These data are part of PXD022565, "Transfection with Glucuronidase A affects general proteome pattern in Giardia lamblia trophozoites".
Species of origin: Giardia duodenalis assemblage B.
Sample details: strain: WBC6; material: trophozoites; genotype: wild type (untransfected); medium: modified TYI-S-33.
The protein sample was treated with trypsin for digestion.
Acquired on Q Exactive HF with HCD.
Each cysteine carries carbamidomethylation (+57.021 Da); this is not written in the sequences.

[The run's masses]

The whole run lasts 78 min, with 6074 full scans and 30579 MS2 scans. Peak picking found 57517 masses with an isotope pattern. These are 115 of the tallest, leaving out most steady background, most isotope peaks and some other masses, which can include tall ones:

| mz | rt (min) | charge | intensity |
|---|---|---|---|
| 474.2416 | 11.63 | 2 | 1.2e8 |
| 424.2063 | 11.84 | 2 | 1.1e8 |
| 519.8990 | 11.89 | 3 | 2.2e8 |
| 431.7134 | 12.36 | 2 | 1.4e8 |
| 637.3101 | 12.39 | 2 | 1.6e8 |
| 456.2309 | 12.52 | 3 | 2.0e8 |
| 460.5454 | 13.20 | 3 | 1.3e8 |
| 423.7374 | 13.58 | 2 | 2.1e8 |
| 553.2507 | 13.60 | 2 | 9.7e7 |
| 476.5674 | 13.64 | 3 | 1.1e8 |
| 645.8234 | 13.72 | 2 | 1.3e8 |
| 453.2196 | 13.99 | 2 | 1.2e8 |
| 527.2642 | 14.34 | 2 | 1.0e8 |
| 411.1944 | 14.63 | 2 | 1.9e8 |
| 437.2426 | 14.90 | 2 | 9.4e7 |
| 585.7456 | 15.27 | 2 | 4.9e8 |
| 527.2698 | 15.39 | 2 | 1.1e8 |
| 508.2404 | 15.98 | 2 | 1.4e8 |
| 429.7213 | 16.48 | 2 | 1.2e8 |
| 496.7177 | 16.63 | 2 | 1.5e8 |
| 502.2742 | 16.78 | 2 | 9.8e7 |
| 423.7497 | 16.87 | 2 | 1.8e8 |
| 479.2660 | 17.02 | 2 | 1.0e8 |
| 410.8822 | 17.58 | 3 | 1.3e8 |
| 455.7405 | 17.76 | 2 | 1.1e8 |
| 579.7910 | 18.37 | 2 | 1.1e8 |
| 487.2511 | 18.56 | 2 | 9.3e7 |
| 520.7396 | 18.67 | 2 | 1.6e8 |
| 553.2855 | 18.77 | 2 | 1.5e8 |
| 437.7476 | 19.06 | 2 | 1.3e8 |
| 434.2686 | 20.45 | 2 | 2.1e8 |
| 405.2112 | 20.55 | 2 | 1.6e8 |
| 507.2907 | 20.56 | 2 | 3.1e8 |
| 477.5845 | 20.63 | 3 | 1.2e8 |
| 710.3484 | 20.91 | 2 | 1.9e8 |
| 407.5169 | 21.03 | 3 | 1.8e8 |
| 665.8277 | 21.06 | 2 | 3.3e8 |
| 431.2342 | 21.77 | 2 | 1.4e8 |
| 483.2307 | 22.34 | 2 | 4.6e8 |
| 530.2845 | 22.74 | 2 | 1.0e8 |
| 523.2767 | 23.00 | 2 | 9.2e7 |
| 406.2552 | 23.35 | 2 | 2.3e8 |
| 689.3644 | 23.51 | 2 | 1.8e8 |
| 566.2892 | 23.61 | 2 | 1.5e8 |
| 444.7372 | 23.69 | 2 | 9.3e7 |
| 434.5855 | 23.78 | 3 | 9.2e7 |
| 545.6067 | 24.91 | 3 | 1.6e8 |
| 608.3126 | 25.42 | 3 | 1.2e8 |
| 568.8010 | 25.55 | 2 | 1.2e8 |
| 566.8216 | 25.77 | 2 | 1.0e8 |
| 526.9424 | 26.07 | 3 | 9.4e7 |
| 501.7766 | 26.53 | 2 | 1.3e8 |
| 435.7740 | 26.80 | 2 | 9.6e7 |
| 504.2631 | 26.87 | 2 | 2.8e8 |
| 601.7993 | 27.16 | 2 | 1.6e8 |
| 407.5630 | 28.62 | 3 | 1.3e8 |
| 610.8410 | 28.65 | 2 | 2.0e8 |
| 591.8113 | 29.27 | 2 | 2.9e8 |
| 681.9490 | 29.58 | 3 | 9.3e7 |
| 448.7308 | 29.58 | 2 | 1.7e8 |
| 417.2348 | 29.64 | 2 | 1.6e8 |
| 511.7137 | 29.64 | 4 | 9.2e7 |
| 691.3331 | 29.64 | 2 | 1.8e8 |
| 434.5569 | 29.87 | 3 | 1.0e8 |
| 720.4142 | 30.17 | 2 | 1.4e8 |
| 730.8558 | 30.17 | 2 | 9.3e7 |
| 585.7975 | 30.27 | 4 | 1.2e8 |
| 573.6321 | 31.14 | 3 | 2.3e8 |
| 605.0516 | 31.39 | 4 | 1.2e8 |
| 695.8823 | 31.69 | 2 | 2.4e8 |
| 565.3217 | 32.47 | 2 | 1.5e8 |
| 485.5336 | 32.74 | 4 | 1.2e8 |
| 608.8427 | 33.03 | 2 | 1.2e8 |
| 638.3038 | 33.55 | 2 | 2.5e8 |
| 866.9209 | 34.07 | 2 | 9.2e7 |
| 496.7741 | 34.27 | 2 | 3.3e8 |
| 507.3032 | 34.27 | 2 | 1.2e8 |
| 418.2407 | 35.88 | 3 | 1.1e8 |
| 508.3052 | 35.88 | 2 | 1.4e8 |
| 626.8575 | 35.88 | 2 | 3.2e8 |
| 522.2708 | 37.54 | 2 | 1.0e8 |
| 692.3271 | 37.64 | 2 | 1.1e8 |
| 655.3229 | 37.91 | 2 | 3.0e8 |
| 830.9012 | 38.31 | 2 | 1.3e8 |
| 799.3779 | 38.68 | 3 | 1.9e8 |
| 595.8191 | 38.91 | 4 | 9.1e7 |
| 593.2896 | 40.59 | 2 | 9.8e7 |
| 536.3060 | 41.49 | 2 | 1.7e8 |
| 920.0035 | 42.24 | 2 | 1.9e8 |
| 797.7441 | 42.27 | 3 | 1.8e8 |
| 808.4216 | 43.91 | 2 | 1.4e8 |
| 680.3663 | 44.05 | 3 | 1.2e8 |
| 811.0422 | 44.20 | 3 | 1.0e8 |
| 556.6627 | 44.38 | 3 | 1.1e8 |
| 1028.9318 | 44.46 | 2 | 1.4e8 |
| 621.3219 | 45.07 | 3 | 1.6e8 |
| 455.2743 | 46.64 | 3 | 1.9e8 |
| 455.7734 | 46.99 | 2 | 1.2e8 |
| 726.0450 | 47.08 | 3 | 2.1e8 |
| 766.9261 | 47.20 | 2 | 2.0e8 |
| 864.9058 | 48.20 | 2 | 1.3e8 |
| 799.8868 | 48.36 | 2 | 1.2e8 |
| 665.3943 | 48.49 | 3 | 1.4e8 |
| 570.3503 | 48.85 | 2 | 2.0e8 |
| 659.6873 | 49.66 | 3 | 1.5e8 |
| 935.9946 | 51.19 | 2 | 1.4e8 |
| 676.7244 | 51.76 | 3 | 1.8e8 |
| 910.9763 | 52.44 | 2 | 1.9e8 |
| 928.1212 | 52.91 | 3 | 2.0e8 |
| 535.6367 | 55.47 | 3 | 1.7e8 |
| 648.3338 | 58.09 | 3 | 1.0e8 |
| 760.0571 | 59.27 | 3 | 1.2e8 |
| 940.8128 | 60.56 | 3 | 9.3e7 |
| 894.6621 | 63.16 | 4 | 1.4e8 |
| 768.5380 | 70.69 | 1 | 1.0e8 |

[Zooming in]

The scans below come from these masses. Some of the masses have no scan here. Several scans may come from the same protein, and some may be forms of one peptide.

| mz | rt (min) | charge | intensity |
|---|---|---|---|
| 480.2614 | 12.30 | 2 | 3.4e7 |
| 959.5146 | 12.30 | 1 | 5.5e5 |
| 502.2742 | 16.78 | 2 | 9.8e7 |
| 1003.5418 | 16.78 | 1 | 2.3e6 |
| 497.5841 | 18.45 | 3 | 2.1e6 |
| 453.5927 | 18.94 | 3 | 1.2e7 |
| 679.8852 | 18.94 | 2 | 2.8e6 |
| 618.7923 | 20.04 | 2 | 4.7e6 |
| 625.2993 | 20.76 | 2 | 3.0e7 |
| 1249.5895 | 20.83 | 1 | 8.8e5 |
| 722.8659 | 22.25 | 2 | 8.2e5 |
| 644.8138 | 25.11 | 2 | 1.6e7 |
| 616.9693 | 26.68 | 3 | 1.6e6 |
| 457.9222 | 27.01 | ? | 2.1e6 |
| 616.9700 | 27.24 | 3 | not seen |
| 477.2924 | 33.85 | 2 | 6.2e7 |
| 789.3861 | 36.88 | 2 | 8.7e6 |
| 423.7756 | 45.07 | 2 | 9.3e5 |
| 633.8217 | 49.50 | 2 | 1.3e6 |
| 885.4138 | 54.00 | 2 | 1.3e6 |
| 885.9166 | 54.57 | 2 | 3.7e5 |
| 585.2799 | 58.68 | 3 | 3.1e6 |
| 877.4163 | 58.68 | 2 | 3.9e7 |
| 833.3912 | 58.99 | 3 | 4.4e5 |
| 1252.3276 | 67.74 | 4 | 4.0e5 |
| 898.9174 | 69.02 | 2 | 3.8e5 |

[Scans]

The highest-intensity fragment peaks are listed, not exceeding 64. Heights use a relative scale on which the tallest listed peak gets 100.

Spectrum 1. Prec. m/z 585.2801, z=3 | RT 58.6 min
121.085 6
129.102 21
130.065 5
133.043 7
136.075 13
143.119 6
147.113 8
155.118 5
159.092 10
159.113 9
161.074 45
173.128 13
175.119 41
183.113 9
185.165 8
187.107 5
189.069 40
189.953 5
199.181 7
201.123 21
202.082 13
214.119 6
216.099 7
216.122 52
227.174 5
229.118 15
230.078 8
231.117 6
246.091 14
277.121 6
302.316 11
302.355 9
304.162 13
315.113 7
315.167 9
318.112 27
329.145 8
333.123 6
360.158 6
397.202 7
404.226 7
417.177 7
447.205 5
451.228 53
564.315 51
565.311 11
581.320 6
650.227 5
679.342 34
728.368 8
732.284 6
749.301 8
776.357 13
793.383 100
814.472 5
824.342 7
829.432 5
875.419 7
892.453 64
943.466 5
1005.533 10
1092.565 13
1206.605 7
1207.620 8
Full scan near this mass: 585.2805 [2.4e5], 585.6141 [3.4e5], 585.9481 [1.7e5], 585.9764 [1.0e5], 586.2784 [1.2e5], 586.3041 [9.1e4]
First choice: GMEVMNSLVNDLFER
Confidence in the match: almost certain, 99%
From: Histone H2B (QR46_4605, A0A132NMX1)
Explained peaks: 161.074 a2 | 173.128 internal SL-CO | 175.119 y1 | 183.113 internal SL-H2O | 189.069 b2 | 201.123 internal SL | 202.082 internal NS | 214.119 internal VN | 229.118 internal EV | 230.078 internal ND | 231.117 internal VM | 246.091 internal MN | 304.162 y2 | 315.113 internal MNS-H2O | 315.167 internal NSL | 318.112 b3 | 329.145 internal VND | 333.123 internal MNS | 360.158 internal MEV | 397.202 y6++ | 417.177 b4 | 451.228 y3 | 564.315 y4 | 679.342 y5 | 749.301 b7 | 776.357 y6-NH3 | 793.383 y6 | 875.419 y7-NH3 | 892.453 y7 | 1005.533 y8 | 1092.565 y9 | 1206.605 y10

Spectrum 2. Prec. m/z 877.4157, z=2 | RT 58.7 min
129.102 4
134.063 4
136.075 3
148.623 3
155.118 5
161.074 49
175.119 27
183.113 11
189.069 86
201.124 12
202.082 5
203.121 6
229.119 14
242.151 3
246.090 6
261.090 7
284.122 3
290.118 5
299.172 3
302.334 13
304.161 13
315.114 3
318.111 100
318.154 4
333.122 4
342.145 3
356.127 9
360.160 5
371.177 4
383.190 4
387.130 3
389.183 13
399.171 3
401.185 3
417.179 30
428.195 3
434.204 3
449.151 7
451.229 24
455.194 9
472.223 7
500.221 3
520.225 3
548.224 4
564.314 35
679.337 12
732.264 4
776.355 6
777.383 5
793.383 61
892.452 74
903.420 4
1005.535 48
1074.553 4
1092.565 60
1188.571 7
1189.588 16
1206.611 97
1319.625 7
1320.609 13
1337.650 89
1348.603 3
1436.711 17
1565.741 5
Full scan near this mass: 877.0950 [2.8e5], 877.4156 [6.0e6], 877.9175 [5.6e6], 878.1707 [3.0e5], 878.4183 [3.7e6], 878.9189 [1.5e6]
Same neutral mass as scan 1, at another charge and at about the same time. The peaks in common include scan 1's y3, y4, y5, y6, y7, y8, y9 and y10.
First choice: GMEVMNSLVNDLFER
Confidence in the match: almost certain, 99%
From: Histone H2B (QR46_4605, A0A132NMX1)
Explained peaks: 161.074 a2 | 175.119 y1 | 183.113 internal SL-H2O | 189.069 b2 | 201.124 internal SL | 202.082 internal NS | 229.119 internal EV | 246.090 internal MN | 261.090 internal ME | 290.118 a3 | 304.161 y2 | 315.114 internal MNS-H2O | 318.111 b3 | 333.122 internal MNS | 342.145 internal MEV-H2O | 360.160 internal MEV | 389.183 a4 | 399.171 b4-H2O | 417.179 b4 | 434.204 y3-NH3 | 451.229 y3 | 520.225 a5 | 548.224 b5 | 564.314 y4 | 679.337 y5 | 732.264 b7-NH3 | 776.355 y6-NH3 | 793.383 y6 | 892.452 y7 | 1005.535 y8 | 1074.553 y9-H2O | 1092.565 y9 | 1189.588 y10-NH3 | 1206.611 y10 | 1337.650 y11 | 1436.711 y12

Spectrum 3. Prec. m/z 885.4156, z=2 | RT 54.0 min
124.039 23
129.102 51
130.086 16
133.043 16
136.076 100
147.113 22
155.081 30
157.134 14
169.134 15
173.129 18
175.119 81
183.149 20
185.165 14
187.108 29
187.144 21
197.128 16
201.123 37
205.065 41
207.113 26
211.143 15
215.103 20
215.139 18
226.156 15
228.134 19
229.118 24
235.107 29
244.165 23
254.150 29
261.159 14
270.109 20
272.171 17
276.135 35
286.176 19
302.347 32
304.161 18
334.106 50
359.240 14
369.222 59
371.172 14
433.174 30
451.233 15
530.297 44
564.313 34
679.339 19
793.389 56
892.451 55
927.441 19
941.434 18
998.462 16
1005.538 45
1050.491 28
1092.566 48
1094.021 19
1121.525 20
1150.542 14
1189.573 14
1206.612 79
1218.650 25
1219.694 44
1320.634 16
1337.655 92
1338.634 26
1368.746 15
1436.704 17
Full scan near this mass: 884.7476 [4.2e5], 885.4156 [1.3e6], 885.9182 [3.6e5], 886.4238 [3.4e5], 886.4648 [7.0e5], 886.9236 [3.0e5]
Compared with scan 1, the neutral mass is about 16.00 Da heavier. The peaks in common include that scan's y3, y4, y5, y6, y7, y8, y9 and y10. Moved by the same mass: that scan's b2 to 205.065, b3 to 334.106, b4 to 433.174.
First choice: GM(+15.99)EVMNSLVNDLFER
Confidence in the match: almost certain, 99%
From: Histone H2B (QR46_4605, A0A132NMX1)
Explained peaks: 175.119 y1 | 205.065 b2 | 270.109 b3-CH4SO | 304.161 y2 | 334.106 b3 | 433.174 b4 | 451.233 y3 | 564.313 y4 | 679.339 y5 | 793.389 y6 | 892.451 y7 | 1005.538 y8 | 1092.566 y9 | 1189.573 y10-NH3 | 1206.612 y10 | 1320.634 y11-NH3 | 1337.655 y11 | 1436.704 y12

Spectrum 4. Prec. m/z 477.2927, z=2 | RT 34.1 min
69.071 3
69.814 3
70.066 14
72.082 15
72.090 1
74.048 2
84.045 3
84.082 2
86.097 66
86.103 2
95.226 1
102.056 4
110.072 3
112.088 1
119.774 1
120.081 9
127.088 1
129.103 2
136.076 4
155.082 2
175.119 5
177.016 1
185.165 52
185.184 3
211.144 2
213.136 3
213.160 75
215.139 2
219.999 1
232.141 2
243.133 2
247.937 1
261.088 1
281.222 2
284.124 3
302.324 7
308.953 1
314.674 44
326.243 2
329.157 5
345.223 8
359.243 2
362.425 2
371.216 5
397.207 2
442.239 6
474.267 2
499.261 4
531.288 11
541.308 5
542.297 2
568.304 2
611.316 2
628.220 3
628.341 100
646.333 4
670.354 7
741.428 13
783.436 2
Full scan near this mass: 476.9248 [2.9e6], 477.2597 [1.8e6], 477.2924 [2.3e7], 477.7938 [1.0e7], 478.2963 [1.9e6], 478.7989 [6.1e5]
First choice: LVIPGEIGR
Confidence in the match: almost certain, 99%
From: Histone H2B (QR46_4605, A0A132NMX1)
Explained peaks: 70.066 Imm-P | 72.082 Imm-V | 84.045 Imm-E-H2O | 86.097 Imm-L/I | 102.056 Imm-E | 112.088 Imm-R-NH3 | 127.088 internal PG-CO | 155.082 internal PG | 175.119 y1 | 185.165 a2 | 211.144 internal IP | 213.160 b2 | 215.139 internal EI-CO | 232.141 y2 | 243.133 internal EI | 284.124 internal PGE | 314.674 y6++ | 326.243 b3 | 345.223 y3 | 371.216 y7++ | 397.207 internal IPGE | 474.267 y4 | 531.288 y5 | 611.316 y6-NH3 | 628.341 y6 | 741.428 y7
Probably co-isolated: RGDIVEIFTGGHK, charge 3, m/z 476.92; its peaks: 329.157 b3 | 442.239 b4 | 499.261 y5 | 541.308 b5 | 646.333 y6 | 670.354 b6 | 783.436 b7

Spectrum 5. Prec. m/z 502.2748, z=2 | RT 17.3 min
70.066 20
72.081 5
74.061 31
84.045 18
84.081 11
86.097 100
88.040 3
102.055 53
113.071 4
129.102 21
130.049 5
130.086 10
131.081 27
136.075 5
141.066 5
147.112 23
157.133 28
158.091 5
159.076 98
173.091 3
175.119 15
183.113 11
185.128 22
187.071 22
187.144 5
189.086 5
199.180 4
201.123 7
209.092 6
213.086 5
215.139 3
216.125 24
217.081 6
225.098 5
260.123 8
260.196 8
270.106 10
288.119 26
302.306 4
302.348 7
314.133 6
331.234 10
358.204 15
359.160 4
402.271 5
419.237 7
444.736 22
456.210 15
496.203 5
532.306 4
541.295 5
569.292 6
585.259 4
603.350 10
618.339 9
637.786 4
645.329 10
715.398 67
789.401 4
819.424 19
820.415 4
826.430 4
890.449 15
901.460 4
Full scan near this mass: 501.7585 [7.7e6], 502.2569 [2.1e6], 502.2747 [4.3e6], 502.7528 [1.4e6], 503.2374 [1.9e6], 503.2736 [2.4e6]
First choice: IASEASNLAK
Confidence in the match: almost certain, 99%
From: Histone H2B (QR46_4605, A0A132NMX1)
Explained peaks: 84.045 Imm-E-H2O | 84.081 Imm-K-NH3 | 86.097 Imm-L/I | 102.055 Imm-E | 129.102 y1-H2O | 130.086 y1-NH3 | 147.112 y1 | 157.133 a2 | 185.128 b2 | 201.123 y2-NH3 | 331.234 y3 | 532.306 y5 | 603.350 y6 | 819.424 y8 | 890.449 y9
Probably co-isolated: TGEPDTAALK, charge 2, m/z 501.76; its peaks: 159.076 b2 | 260.196 y2 | 288.119 b3 | 402.271 y4 | 715.398 y7 | 901.460 y9

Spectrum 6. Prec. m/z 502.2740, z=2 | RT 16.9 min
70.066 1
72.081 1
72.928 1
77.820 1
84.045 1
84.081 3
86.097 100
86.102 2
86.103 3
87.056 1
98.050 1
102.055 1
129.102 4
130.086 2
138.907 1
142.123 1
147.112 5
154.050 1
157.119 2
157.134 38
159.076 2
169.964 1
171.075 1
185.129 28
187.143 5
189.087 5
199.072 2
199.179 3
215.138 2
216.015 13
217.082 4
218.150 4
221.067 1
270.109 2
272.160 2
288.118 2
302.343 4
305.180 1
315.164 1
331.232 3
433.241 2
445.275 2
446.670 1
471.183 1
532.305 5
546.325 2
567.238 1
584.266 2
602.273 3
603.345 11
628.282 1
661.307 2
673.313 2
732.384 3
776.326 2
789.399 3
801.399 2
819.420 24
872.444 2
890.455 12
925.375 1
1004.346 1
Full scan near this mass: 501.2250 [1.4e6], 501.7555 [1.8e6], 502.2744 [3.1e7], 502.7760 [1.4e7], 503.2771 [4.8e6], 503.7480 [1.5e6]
The same precursor as scan 5 and at about the same time. Recurring here: that scan's b2, y1, y3, y5, y6, y8 and y9.
First choice: IASEASNLAK
Confidence in the match: almost certain, 99%
From: Histone H2B (QR46_4605, A0A132NMX1)
Explained peaks: 84.045 Imm-E-H2O | 84.081 Imm-K-NH3 | 86.097 Imm-L/I | 87.056 Imm-N | 102.055 Imm-E | 129.102 y1-H2O | 130.086 y1-NH3 | 147.112 y1 | 157.134 a2 | 159.076 internal AS | 185.129 b2 | 189.087 internal SE-CO | 199.072 internal SE-H2O | 217.082 internal SE | 218.150 y2 | 270.109 internal ASE-H2O | 272.160 b3 | 288.118 internal ASE | 315.164 internal SNL | 331.232 y3 | 445.275 y4 | 532.305 y5 | 603.345 y6 | 673.313 b7 | 732.384 y7 | 819.420 y8 | 872.444 y9-H2O | 890.455 y9

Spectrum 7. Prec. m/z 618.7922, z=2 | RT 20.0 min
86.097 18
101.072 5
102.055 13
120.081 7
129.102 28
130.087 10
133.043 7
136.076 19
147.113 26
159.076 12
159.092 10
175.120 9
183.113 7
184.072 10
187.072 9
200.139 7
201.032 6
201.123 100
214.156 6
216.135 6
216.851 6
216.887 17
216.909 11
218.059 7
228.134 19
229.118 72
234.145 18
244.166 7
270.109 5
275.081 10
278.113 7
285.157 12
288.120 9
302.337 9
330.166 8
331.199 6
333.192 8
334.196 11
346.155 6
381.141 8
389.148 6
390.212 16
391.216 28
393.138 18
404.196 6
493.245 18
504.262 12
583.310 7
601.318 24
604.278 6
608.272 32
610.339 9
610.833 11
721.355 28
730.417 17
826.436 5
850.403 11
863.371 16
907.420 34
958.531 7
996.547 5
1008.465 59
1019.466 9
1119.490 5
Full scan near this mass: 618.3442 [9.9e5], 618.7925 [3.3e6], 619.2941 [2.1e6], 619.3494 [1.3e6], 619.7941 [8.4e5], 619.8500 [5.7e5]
First choice: VETGEIDCVSK
Confidence in the match: almost certain, 99%
From: Rab2b/ Small GTPase (QR46_2382, A0A132NU65)
Explained peaks: 86.097 Imm-L/I | 102.055 Imm-E | 129.102 y1-H2O | 130.087 y1-NH3 | 133.043 Imm-C(cam) | 147.113 y1 | 159.076 internal TG | 187.072 internal GE | 201.123 a2 | 216.135 y2-H2O | 229.118 b2 | 234.145 y2 | 270.109 internal ETG-H2O | 288.120 internal ETG | 330.166 b3 | 389.148 internal IDC | 493.245 y4 | 608.272 y5 | 721.355 y6 | 850.403 y7 | 907.420 y8 | 1008.465 y9 | 1119.490 y10-H2O
Probably co-isolated: GCGVCVEACPK, charge 2, m/z 618.76; its peaks: 218.059 b2 | 244.166 y2 | 275.081 b3 | 404.196 y3 | 604.278 y5 | 863.371 y7 | 1019.466 y9

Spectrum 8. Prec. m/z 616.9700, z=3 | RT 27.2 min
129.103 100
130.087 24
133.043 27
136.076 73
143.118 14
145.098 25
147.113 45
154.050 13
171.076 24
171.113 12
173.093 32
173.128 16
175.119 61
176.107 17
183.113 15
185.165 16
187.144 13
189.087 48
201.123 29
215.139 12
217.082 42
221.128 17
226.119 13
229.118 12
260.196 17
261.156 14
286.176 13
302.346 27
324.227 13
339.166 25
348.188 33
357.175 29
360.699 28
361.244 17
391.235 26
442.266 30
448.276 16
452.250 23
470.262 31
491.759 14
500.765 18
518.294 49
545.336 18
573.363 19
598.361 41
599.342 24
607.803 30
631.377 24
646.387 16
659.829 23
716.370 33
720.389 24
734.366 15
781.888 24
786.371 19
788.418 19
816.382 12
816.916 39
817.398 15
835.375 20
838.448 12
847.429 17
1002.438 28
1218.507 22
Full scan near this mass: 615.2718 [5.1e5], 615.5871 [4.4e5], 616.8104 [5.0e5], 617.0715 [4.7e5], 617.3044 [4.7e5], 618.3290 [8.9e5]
First choice: SENIRSEADTDLGISNK
Confidence in the match: almost certain, 99%
From: Histone H2B (QR46_4605, A0A132NMX1)
Explained peaks: 129.103 y1-H2O | 130.087 y1-NH3 | 147.113 y1 | 189.087 a2 | 217.082 b2 | 261.156 y2 | 339.166 internal ENI-H2O | 348.188 y3 | 357.175 internal ENI | 518.294 y5 | 631.377 y6 | 786.371 b15-NH3++ | 816.382 b7 | 816.916 y15++

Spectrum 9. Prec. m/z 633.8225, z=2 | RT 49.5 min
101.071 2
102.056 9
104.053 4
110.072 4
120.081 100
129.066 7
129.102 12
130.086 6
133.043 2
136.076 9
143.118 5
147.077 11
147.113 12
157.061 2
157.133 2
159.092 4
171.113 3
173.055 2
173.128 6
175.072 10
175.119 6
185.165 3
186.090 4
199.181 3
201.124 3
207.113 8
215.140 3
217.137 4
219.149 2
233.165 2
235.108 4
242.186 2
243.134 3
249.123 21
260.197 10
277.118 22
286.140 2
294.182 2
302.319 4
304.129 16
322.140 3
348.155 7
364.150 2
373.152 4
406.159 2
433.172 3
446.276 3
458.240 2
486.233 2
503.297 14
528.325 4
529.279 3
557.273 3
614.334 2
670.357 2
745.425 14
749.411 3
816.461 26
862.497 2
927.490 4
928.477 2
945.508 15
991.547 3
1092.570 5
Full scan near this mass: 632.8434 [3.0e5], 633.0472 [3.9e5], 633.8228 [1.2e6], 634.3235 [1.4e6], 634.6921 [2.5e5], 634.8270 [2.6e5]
First choice: SSFEALEGWLK
Confidence in the match: almost certain, 99%
From: Rab2b/ Small GTPase (QR46_2382, A0A132NU65)
Explained peaks: 102.056 Imm-E | 120.081 Imm-F | 129.102 y1-H2O | 130.086 y1-NH3 | 147.077 a2 | 147.113 y1 | 157.061 b2-H2O | 159.092 Imm-W | 175.072 b2 | 207.113 internal SF-CO | 215.140 internal LE-CO | 235.108 internal SF | 242.186 y2-H2O | 243.134 internal LE | 249.123 internal FE-CO | 260.197 y2 | 277.118 internal FE | 304.129 b3-H2O | 322.140 b3 | 348.155 internal FEA | 364.150 internal SFE | 373.152 internal EGW | 433.172 b4-H2O | 446.276 y3 | 486.233 internal LEGW | 503.297 y4 | 614.334 y5-H2O | 745.425 y6 | 816.461 y7 | 927.490 y8-H2O | 928.477 y8-NH3 | 945.508 y8 | 1092.570 y9

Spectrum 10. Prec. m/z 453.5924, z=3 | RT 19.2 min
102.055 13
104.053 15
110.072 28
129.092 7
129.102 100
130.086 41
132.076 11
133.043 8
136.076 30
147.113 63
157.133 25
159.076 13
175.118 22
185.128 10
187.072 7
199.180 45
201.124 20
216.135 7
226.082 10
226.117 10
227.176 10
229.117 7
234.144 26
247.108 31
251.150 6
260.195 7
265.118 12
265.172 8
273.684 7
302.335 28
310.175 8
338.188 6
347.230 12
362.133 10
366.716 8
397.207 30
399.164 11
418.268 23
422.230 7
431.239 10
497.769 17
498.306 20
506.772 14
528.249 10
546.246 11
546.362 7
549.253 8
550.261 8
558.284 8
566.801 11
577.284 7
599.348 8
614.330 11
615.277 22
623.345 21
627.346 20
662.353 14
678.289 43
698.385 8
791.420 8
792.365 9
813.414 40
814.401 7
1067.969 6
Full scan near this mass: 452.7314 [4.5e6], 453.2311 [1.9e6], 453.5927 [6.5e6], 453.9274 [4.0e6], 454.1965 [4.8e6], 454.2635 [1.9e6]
First choice: LIRDEADKALSK
Confidence in the match: almost certain, 99%
From: Histone H2B (QR46_4605, A0A132NMX1)
Explained peaks: 102.055 Imm-E | 129.102 y1-H2O | 130.086 y1-NH3 | 147.113 y1 | 157.133 internal AL-CO | 159.076 internal AD-CO | 185.128 internal AL | 187.072 internal AD | 199.180 a2 | 201.124 y4-NH3++ | 216.135 y2-H2O | 227.176 b2 | 234.144 y2 | 265.172 y5-NH3++ | 273.684 y5++ | 347.230 y3 | 366.716 y7++ | 418.268 y4 | 422.230 y8-H2O++ | 431.239 y8++ | 497.769 b9-H2O++ | 498.306 b4 | 506.772 b9++ | 546.362 y5 | 558.284 y10-NH3++ | 566.801 y10++ | 599.348 a5 | 614.330 y11-H2O++ | 623.345 y11++ | 627.346 b5 | 698.385 b6 | 813.414 b7

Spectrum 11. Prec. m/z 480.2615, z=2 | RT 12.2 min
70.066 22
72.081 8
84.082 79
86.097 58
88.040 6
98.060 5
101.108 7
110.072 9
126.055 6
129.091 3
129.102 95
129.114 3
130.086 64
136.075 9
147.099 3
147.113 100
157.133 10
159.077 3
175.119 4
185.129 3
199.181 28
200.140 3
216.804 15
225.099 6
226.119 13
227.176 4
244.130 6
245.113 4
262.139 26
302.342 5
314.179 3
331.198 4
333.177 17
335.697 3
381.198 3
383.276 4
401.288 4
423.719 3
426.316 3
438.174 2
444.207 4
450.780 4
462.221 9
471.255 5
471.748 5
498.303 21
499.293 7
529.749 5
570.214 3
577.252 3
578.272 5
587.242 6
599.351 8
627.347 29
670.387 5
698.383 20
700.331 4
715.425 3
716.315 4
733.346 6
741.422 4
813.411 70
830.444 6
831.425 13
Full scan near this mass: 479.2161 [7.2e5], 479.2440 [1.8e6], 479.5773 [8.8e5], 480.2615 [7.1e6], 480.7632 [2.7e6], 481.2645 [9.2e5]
Compared with scan 10, this peptide measures about 399.25 Da lighter. The peaks in common include scan 10's b2, b4, b5, b6, b7 and y1. Shifted by that mass, divided by the ion's charge: that scan's y11++ to 423.719 (y7++ here).
First choice: LIRDEADK
Confidence in the match: almost certain, 99%
From: Histone H2B (QR46_4605, A0A132NMX1)
Explained peaks: 84.082 Imm-K-NH3 | 86.097 Imm-L/I | 88.040 Imm-D | 101.108 Imm-K | 129.102 y1-H2O | 129.114 Imm-R | 130.086 y1-NH3 | 147.113 y1 | 199.181 a2 | 227.176 b2 | 244.130 y2-H2O | 245.113 y2-NH3 | 262.139 y2 | 314.179 b5++ | 333.177 y3 | 383.276 b3 | 423.719 y7++ | 444.207 y4-H2O | 462.221 y4 | 471.255 prec-H2O++ | 471.748 prec-NH3++ | 498.303 b4 | 577.252 y5 | 599.351 a5 | 627.347 b5 | 670.387 a6 | 698.383 b6 | 716.315 y6-NH3 | 733.346 y6 | 813.411 b7

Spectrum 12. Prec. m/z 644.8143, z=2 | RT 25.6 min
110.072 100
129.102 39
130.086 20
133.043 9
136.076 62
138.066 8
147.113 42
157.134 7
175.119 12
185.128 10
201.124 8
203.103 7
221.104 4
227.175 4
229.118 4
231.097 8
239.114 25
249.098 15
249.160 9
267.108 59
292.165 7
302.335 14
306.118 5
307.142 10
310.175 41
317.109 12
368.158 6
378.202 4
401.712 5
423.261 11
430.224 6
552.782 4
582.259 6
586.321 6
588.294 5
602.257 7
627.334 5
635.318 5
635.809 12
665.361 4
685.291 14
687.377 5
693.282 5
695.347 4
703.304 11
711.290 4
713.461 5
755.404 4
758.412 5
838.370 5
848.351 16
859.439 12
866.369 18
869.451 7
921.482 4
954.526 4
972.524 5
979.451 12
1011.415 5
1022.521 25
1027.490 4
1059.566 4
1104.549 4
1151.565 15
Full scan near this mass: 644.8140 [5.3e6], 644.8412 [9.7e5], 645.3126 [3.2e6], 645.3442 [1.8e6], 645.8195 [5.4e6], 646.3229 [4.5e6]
First choice: HETYATYIYK
Confidence in the match: almost certain, 99%
From: Histone H2B (QR46_4605, A0A132NMX1)
Explained peaks: 110.072 Imm-H | 129.102 y1-H2O | 130.086 y1-NH3 | 136.076 Imm-Y | 147.113 y1 | 203.103 internal ET-CO | 231.097 internal ET | 239.114 a2 | 249.098 b2-H2O | 267.108 b2 | 292.165 y2-H2O | 310.175 y2 | 368.158 b3 | 378.202 internal TYI | 423.261 y3 | 586.321 y4 | 602.257 b5 | 635.809 prec-H2O++ | 685.291 b6-H2O | 687.377 y5 | 703.304 b6 | 758.412 y6 | 838.370 a7 | 848.351 b7-H2O | 866.369 b7 | 921.482 y7 | 979.451 b8 | 1022.521 y8 | 1151.565 y9

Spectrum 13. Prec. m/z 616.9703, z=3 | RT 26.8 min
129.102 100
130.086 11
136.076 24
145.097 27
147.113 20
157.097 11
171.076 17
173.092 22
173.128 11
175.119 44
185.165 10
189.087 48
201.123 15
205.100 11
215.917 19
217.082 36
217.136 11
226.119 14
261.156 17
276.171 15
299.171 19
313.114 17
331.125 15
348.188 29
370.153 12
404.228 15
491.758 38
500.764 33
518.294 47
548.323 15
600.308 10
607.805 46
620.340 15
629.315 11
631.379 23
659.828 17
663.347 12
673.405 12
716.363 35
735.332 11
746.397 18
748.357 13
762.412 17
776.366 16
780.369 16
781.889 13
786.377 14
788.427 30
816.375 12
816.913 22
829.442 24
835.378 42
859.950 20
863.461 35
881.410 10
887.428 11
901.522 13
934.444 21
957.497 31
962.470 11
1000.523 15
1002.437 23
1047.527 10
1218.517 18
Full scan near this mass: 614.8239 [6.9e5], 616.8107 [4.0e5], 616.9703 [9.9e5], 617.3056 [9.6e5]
The same precursor as scan 8 and at about the same time. The peaks in common include scan 8's b2, b7, y1, y2, y3, y5, y6 and y15++.
First choice: SENIRSEADTDLGISNK
Confidence in the match: almost certain, 99%
From: Histone H2B (QR46_4605, A0A132NMX1)
Explained peaks: 129.102 y1-H2O | 130.086 y1-NH3 | 147.113 y1 | 189.087 a2 | 217.082 b2 | 261.156 y2 | 313.114 b3-H2O | 331.125 b3 | 348.188 y3 | 518.294 y5 | 600.308 b5 | 631.379 y6 | 746.397 y7 | 816.375 b7 | 816.913 y15++ | 829.442 y8-H2O | 887.428 b8 | 962.470 y9 | 1002.437 b9 | 1218.517 b11

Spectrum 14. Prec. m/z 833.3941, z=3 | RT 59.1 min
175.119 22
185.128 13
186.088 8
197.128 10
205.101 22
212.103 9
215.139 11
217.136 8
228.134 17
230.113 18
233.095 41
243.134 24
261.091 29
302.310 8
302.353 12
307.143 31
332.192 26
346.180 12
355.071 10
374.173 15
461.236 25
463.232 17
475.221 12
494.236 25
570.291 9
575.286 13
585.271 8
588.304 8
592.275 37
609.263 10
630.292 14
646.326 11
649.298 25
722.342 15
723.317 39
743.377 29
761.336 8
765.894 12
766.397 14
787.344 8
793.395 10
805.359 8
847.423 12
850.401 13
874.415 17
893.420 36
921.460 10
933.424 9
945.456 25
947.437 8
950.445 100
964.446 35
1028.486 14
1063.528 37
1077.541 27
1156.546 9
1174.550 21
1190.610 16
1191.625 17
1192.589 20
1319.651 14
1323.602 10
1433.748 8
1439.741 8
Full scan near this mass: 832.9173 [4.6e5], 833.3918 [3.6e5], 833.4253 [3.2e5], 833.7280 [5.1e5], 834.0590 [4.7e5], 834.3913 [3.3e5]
First choice: LAGQMEIMATQMEIGGLMMENAK isolated at M+1
Confidence in the match: almost certain, 99%
Explained peaks: 185.128 b2 | 186.088 internal GQ | 212.103 internal TQ-H2O | 215.139 internal EI-CO | 228.134 internal IGG | 230.113 internal TQ | 233.095 internal ME-CO | 243.134 internal EI | 261.091 internal ME | 332.192 y3 | 374.173 internal MEI | 461.236 y4 | 592.275 y5 | 630.292 b6 | 723.317 y6 | 743.377 b7 | 874.415 b8 | 893.420 y8 | 933.424 y9-NH3 | 945.456 b9 | 950.445 y9 | 1028.486 b10-H2O | 1063.528 y10 | 1156.546 b11-H2O | 1174.550 b11 | 1323.602 y12

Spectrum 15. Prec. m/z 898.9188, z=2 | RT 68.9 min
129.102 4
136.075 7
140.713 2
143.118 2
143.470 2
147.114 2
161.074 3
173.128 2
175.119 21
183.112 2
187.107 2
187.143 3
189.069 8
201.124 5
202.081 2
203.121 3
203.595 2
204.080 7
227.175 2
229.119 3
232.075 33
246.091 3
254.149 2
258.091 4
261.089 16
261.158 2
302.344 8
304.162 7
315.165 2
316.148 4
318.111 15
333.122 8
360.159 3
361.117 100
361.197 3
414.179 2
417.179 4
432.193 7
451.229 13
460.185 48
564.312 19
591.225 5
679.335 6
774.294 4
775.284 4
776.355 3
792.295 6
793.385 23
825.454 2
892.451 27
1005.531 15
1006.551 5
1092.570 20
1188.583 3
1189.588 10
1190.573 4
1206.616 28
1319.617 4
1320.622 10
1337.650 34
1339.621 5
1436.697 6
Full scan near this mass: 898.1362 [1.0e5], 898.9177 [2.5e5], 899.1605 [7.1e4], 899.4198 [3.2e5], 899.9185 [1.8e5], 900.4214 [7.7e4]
Against scan 1, the neutral mass is about 43.00 Da heavier. Recurring here: scan 1's y3, y4, y5, y6, y7, y8, y9 and y10. Moved by the same mass: scan 1's b2 to 232.075, b3 to 361.117, b4 to 460.185, b7 to 792.295.
First choice: (+43.01)-GMEVMNSLVNDLFER
Confidence in the match: highly likely, 90%
From: Histone H2B (QR46_4605, A0A132NMX1)
Explained peaks: 173.128 internal SL-CO | 175.119 y1 | 183.112 internal SL-H2O | 201.124 internal SL | 202.081 internal NS | 204.080 a2 | 229.119 internal EV | 232.075 b2 | 246.091 internal MN | 261.089 internal ME | 261.158 internal LF | 304.162 y2 | 315.165 internal NSL | 333.122 a3 | 360.159 internal MEV | 361.117 b3 | 432.193 a4 | 451.229 y3 | 460.185 b4 | 564.312 y4 | 591.225 b5 | 679.335 y5 | 774.294 b7-H2O | 776.355 y6-NH3 | 792.295 b7 | 793.385 y6 | 892.451 y7 | 1005.531 y8 | 1092.570 y9 | 1189.588 y10-NH3 | 1206.616 y10 | 1320.622 y11-NH3 | 1337.650 y11

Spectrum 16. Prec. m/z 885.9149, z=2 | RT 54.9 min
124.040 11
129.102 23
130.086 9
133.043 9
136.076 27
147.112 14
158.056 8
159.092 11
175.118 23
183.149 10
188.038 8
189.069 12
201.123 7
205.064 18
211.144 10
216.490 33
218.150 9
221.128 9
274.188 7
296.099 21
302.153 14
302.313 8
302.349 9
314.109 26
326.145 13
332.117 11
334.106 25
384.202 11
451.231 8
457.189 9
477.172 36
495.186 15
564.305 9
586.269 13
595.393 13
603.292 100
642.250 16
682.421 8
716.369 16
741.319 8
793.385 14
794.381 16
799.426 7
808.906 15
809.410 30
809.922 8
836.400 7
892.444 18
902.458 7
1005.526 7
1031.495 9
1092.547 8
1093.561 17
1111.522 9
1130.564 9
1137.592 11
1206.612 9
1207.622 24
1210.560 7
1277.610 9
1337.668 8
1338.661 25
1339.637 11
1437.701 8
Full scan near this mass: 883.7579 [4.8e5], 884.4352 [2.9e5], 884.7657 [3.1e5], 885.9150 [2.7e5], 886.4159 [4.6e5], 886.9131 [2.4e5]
First choice: GM(+15.99)EVMNSLVNDLFER isolated at M+1
Confidence in the match: almost certain, 99%
From: Histone H2B (QR46_4605, A0A132NMX1)
Explained peaks: 175.118 y1 | 205.064 b2 | 334.106 b3 | 451.231 y3 | 564.305 y4 | 793.385 y6 | 892.444 y7 | 1005.526 y8 | 1092.547 y9 | 1206.612 y10 | 1207.622 y10 isotope | 1337.668 y11 | 1338.661 y11 isotope

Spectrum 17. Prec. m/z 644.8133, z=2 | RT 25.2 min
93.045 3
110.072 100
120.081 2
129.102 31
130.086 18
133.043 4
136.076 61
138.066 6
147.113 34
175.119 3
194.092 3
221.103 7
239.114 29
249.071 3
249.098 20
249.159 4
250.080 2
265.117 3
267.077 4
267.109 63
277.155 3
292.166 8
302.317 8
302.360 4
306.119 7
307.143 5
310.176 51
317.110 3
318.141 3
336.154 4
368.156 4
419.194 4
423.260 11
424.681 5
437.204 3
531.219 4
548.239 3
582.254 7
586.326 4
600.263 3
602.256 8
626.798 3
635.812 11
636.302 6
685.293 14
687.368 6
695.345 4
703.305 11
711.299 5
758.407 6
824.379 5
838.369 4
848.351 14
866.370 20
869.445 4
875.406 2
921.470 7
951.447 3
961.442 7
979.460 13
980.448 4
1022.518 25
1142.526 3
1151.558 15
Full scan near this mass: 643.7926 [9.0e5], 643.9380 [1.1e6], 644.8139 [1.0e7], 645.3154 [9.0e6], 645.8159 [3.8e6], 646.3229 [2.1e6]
Same precursor as scan 12 and at about the same time. The peaks in common include that scan's y2, y3, y4, y5, y6, y7, y8 and y9.
First choice: HETYATYIYK
Confidence in the match: almost certain, 99%
From: Histone H2B (QR46_4605, A0A132NMX1)
Explained peaks: 110.072 Imm-H | 129.102 y1-H2O | 130.086 y1-NH3 | 136.076 Imm-Y | 147.113 y1 | 239.114 a2 | 249.098 b2-H2O | 249.159 internal YI-CO | 265.117 internal TY | 267.109 b2 | 277.155 internal YI | 292.166 y2-H2O | 310.176 y2 | 336.154 internal TYA | 368.156 b3 | 423.260 y3 | 424.681 b7-H2O++ | 437.204 internal TYAT | 531.219 b4 | 586.326 y4 | 602.256 b5 | 635.812 prec-H2O++ | 636.302 prec-NH3++ | 685.293 b6-H2O | 687.368 y5 | 703.305 b6 | 758.407 y6 | 838.369 a7 | 848.351 b7-H2O | 866.370 b7 | 921.470 y7 | 961.442 b8-H2O | 979.460 b8 | 1022.518 y8 | 1151.558 y9

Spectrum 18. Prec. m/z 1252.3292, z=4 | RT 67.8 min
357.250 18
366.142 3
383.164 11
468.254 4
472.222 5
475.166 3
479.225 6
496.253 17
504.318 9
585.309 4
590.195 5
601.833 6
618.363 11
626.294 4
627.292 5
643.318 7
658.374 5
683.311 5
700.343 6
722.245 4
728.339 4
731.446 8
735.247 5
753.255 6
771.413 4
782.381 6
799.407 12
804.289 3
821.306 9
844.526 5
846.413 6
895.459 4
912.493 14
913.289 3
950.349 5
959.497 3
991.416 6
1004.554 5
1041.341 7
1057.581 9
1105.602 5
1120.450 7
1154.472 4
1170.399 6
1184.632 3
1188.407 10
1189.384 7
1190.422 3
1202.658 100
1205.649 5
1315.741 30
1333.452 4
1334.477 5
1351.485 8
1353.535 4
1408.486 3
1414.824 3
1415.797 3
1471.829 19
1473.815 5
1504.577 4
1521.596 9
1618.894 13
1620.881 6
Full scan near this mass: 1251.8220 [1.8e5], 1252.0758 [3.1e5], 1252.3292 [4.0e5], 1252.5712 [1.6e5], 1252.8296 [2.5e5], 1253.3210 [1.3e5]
First choice: no reliable match

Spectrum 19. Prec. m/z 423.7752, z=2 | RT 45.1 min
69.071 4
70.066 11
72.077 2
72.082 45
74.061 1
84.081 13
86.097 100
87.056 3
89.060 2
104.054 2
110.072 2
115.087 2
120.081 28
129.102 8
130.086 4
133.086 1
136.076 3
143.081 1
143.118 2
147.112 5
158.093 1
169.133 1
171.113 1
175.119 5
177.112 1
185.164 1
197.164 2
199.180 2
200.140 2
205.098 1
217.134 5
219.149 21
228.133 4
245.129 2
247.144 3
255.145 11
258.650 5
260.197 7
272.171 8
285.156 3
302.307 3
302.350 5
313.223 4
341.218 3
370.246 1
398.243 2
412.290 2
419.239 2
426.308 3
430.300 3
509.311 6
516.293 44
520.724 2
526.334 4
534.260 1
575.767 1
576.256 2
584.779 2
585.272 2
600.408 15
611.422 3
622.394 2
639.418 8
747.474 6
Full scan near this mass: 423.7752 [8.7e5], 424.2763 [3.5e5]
First choice: VFGLGLLK
Confidence in the match: almost certain, 99%
Explained peaks: 72.082 Imm-V | 84.081 Imm-K-NH3 | 86.097 Imm-L/I | 120.081 Imm-F | 129.102 y1-H2O | 130.086 y1-NH3 | 143.118 internal GL-CO | 147.112 y1 | 171.113 internal GL | 205.098 internal FG | 219.149 a2 | 228.133 internal GLG | 247.144 b2 | 260.197 y2 | 341.218 internal GLGL | 430.300 y4 | 600.408 y6 | 747.474 y7
Probably co-isolated: KLAVNLIPFPR, charge 3, m/z 423.27; its peaks: 175.119 y1 | 272.171 y2 | 313.223 b3 | 412.290 b4 | 419.239 y3 | 516.293 y4 | 526.334 b5 | 639.418 b6

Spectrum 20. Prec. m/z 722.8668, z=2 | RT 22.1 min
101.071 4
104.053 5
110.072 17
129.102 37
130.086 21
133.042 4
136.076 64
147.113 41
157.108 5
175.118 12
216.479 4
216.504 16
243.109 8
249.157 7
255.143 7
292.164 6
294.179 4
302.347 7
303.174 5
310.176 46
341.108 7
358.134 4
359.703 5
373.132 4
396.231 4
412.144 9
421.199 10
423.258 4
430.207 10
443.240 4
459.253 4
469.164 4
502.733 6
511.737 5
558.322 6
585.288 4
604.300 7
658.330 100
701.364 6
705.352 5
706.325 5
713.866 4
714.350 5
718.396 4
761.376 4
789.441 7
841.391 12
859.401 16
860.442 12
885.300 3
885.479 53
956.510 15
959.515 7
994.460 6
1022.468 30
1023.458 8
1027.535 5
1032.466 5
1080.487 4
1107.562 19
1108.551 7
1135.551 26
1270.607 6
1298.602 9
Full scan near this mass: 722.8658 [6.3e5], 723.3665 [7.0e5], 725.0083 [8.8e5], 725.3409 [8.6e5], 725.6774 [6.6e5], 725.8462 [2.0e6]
Against scan 12, the neutral mass is about 156.11 Da heavier. Recurring here: scan 12's y1, y2 and y3. Moved by the same mass: scan 12's b6 to 859.401 (b7 here), b7 to 1022.468 (b8 here), b8 to 1135.551 (b9 here).
First choice: RHETYATYIYK
Confidence in the match: about even, 55%
From: Histone H2B (QR46_4605, A0A132NMX1), if the peptide is right
Explained peaks: 110.072 Imm-H | 129.102 y1-H2O | 130.086 y1-NH3 | 136.076 Imm-Y | 147.113 y1 | 292.164 y2-H2O | 310.176 y2 | 421.199 b7-H2O++ | 423.258 y3 | 430.207 b7++ | 502.733 b8-H2O++ | 511.737 b8++ | 713.866 prec-H2O++ | 714.350 prec-NH3++ | 841.391 b7-H2O | 859.401 b7 | 1022.468 b8 | 1107.562 a9 | 1135.551 b9 | 1270.607 y10-H2O | 1298.602 b10

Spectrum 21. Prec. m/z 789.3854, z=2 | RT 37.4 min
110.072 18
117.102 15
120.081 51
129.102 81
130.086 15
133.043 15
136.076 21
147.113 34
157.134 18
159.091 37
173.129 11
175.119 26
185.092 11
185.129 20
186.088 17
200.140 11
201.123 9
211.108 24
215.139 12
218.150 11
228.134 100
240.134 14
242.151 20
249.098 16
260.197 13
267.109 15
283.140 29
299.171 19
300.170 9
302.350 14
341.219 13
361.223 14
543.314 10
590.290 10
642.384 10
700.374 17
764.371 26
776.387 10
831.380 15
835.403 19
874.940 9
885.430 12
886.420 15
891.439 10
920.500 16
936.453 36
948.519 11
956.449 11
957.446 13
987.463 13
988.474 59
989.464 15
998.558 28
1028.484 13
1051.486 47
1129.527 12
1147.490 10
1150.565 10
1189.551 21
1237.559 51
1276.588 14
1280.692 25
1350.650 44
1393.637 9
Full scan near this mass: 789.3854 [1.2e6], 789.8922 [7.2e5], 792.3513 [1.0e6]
First choice: VQIWDTAGQEQFR
Confidence in the match: almost certain, 99%
From: Rab2b/ Small GTPase (QR46_2382, A0A132NU65)
Explained peaks: 120.081 Imm-F | 159.091 Imm-W | 175.119 y1 | 200.140 a2 | 211.108 b2-NH3 | 228.134 b2 | 341.219 b3 | 764.371 y6 | 835.403 y7 | 936.453 y8 | 1051.486 y9 | 1237.559 y10 | 1350.650 y11
Probably co-isolated: IAGFSNPDNCIELK, charge 2, m/z 789.39; its peaks: 147.113 y1 | 185.129 b2 | 242.151 b3 | 260.197 y2 | 590.290 b6 | 988.474 y8 | 1189.551 y10 | 1393.637 y12

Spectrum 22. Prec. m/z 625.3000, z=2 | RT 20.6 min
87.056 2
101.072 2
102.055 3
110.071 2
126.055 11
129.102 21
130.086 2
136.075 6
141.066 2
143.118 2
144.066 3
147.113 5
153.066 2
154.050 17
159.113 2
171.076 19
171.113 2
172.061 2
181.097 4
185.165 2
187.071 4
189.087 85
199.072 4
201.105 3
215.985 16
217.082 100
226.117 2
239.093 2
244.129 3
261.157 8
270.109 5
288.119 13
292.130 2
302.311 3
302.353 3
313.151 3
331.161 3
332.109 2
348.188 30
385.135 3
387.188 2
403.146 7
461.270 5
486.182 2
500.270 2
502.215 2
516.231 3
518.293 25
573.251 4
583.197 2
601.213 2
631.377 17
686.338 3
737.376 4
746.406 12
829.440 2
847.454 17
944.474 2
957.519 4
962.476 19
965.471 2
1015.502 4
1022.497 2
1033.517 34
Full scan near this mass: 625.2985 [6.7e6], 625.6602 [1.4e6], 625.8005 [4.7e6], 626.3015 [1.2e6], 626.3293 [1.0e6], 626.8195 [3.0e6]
Relative to scan 8, this peptide measures about 599.30 Da lighter. Recurring here: scan 8's b2, y1, y2, y3, y5 and y6.
First choice: SEADTDLGISNK
Confidence in the match: almost certain, 99%
From: Histone H2B (QR46_4605, A0A132NMX1)
Explained peaks: 87.056 Imm-N | 102.055 Imm-E | 129.102 y1-H2O | 130.086 y1-NH3 | 143.118 internal LG-CO | 147.113 y1 | 171.113 internal LG | 187.071 internal AD | 189.087 a2 | 199.072 b2-H2O | 217.082 b2 | 244.129 y2-NH3 | 261.157 y2 | 270.109 b3-H2O | 288.119 b3 | 331.161 y3-NH3 | 332.109 internal DTD | 348.188 y3 | 385.135 b4-H2O | 387.188 internal TDLG | 403.146 b4 | 461.270 y4 | 486.182 b5-H2O | 518.293 y5 | 601.213 b6-H2O | 631.377 y6 | 746.406 y7 | 829.440 y8-H2O | 847.454 y8 | 944.474 y9-H2O | 962.476 y9 | 1015.502 y10-H2O | 1033.517 y10

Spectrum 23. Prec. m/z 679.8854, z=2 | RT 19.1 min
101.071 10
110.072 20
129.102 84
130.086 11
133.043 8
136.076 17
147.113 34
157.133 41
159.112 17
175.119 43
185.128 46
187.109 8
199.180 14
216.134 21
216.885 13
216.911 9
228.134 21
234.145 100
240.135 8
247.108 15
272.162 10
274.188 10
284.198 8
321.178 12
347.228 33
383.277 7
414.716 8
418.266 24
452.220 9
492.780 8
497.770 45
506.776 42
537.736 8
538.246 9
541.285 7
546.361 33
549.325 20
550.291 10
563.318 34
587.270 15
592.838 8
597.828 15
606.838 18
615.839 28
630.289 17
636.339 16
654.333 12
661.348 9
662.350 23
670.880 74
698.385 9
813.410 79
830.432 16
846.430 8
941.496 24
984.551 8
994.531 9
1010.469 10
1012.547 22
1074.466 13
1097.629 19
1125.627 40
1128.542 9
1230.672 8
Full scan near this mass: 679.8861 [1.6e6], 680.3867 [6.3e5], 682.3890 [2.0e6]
Same neutral mass as scan 10, in a different charge state and at about the same time. The peaks in common include that scan's b6, b7, b9++, y1, y2, y3, y4 and y5.
First choice: LIRDEADKALSK
Confidence in the match: almost certain, 99%
From: Histone H2B (QR46_4605, A0A132NMX1)
Explained peaks: 129.102 y1-H2O | 130.086 y1-NH3 | 147.113 y1 | 157.133 internal AL-CO | 185.128 internal AL | 199.180 a2 | 216.134 y2-H2O | 234.145 y2 | 272.162 internal ALS | 347.228 y3 | 383.277 b3 | 418.266 y4 | 497.770 b9-H2O++ | 506.776 b9++ | 546.361 y5 | 563.318 b10++ | 597.828 b11-H2O++ | 606.838 b11++ | 670.880 prec-H2O++ | 698.385 b6 | 813.410 b7 | 984.551 a9 | 994.531 b9-H2O | 1012.547 b9 | 1097.629 a10 | 1125.627 b10

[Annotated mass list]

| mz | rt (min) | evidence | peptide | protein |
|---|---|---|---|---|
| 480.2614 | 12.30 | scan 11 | LIRDEADK | Histone H2B (A0A132NMX1) |
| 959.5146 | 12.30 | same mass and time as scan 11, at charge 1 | LIRDEADK | Histone H2B (A0A132NMX1) |
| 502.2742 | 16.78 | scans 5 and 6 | IASEASNLAK | Histone H2B (A0A132NMX1) |
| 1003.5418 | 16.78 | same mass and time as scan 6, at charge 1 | IASEASNLAK | Histone H2B (A0A132NMX1) |
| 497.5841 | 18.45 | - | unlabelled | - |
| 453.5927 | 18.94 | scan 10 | LIRDEADKALSK | Histone H2B (A0A132NMX1) |
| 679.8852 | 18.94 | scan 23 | LIRDEADKALSK | Histone H2B (A0A132NMX1) |
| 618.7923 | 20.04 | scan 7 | VETGEIDCVSK | Rab2b/ Small GTPase (A0A132NU65) |
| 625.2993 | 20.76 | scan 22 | SEADTDLGISNK | Histone H2B (A0A132NMX1) |
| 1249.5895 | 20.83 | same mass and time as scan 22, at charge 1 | SEADTDLGISNK | Histone H2B (A0A132NMX1) |
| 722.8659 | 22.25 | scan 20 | RHETYATYIYK (uncertain) | Histone H2B (A0A132NMX1), if the peptide is right |
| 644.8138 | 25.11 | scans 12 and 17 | HETYATYIYK | Histone H2B (A0A132NMX1) |
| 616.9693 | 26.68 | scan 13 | SENIRSEADTDLGISNK | Histone H2B (A0A132NMX1) |
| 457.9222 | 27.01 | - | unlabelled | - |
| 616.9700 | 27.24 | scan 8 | SENIRSEADTDLGISNK | Histone H2B (A0A132NMX1) |
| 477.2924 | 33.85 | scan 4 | LVIPGEIGR | Histone H2B (A0A132NMX1) |
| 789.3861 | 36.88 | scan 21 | VQIWDTAGQEQFR | Rab2b/ Small GTPase (A0A132NU65) |
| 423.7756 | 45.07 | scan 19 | VFGLGLLK | - |
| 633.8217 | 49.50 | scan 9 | SSFEALEGWLK | Rab2b/ Small GTPase (A0A132NU65) |
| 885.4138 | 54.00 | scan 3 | GM(+15.99)EVMNSLVNDLFER | Histone H2B (A0A132NMX1) |
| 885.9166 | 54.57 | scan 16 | GM(+15.99)EVMNSLVNDLFER isolated at M+1 | Histone H2B (A0A132NMX1) |
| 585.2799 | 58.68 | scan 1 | GMEVMNSLVNDLFER | Histone H2B (A0A132NMX1) |
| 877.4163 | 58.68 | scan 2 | GMEVMNSLVNDLFER | Histone H2B (A0A132NMX1) |
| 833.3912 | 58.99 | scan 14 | LAGQMEIMATQMEIGGLMMENAK isolated at M+1 | - |
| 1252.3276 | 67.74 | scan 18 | unlabelled | - |
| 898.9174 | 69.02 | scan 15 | (+43.01)-GMEVMNSLVNDLFER | Histone H2B (A0A132NMX1) |

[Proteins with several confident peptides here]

- Scans 1, 2, 3, 4, 5, 6, 8, 10, 11, 12, 13, 15, 16, 17, 22 and 23: 8 peptides of Histone H2B (QR46_4605, A0A132NMX1). These scans cover residues 47-56, 60-101 and 119-139 of its 149 residues. Scan 20 may belong here too.
- Scans 7, 9 and 21: 3 peptides of Rab2b/ Small GTPase (QR46_2382, A0A132NU65). These scans cover residues 108-120, 143-153 and 230-240 of its 270 residues.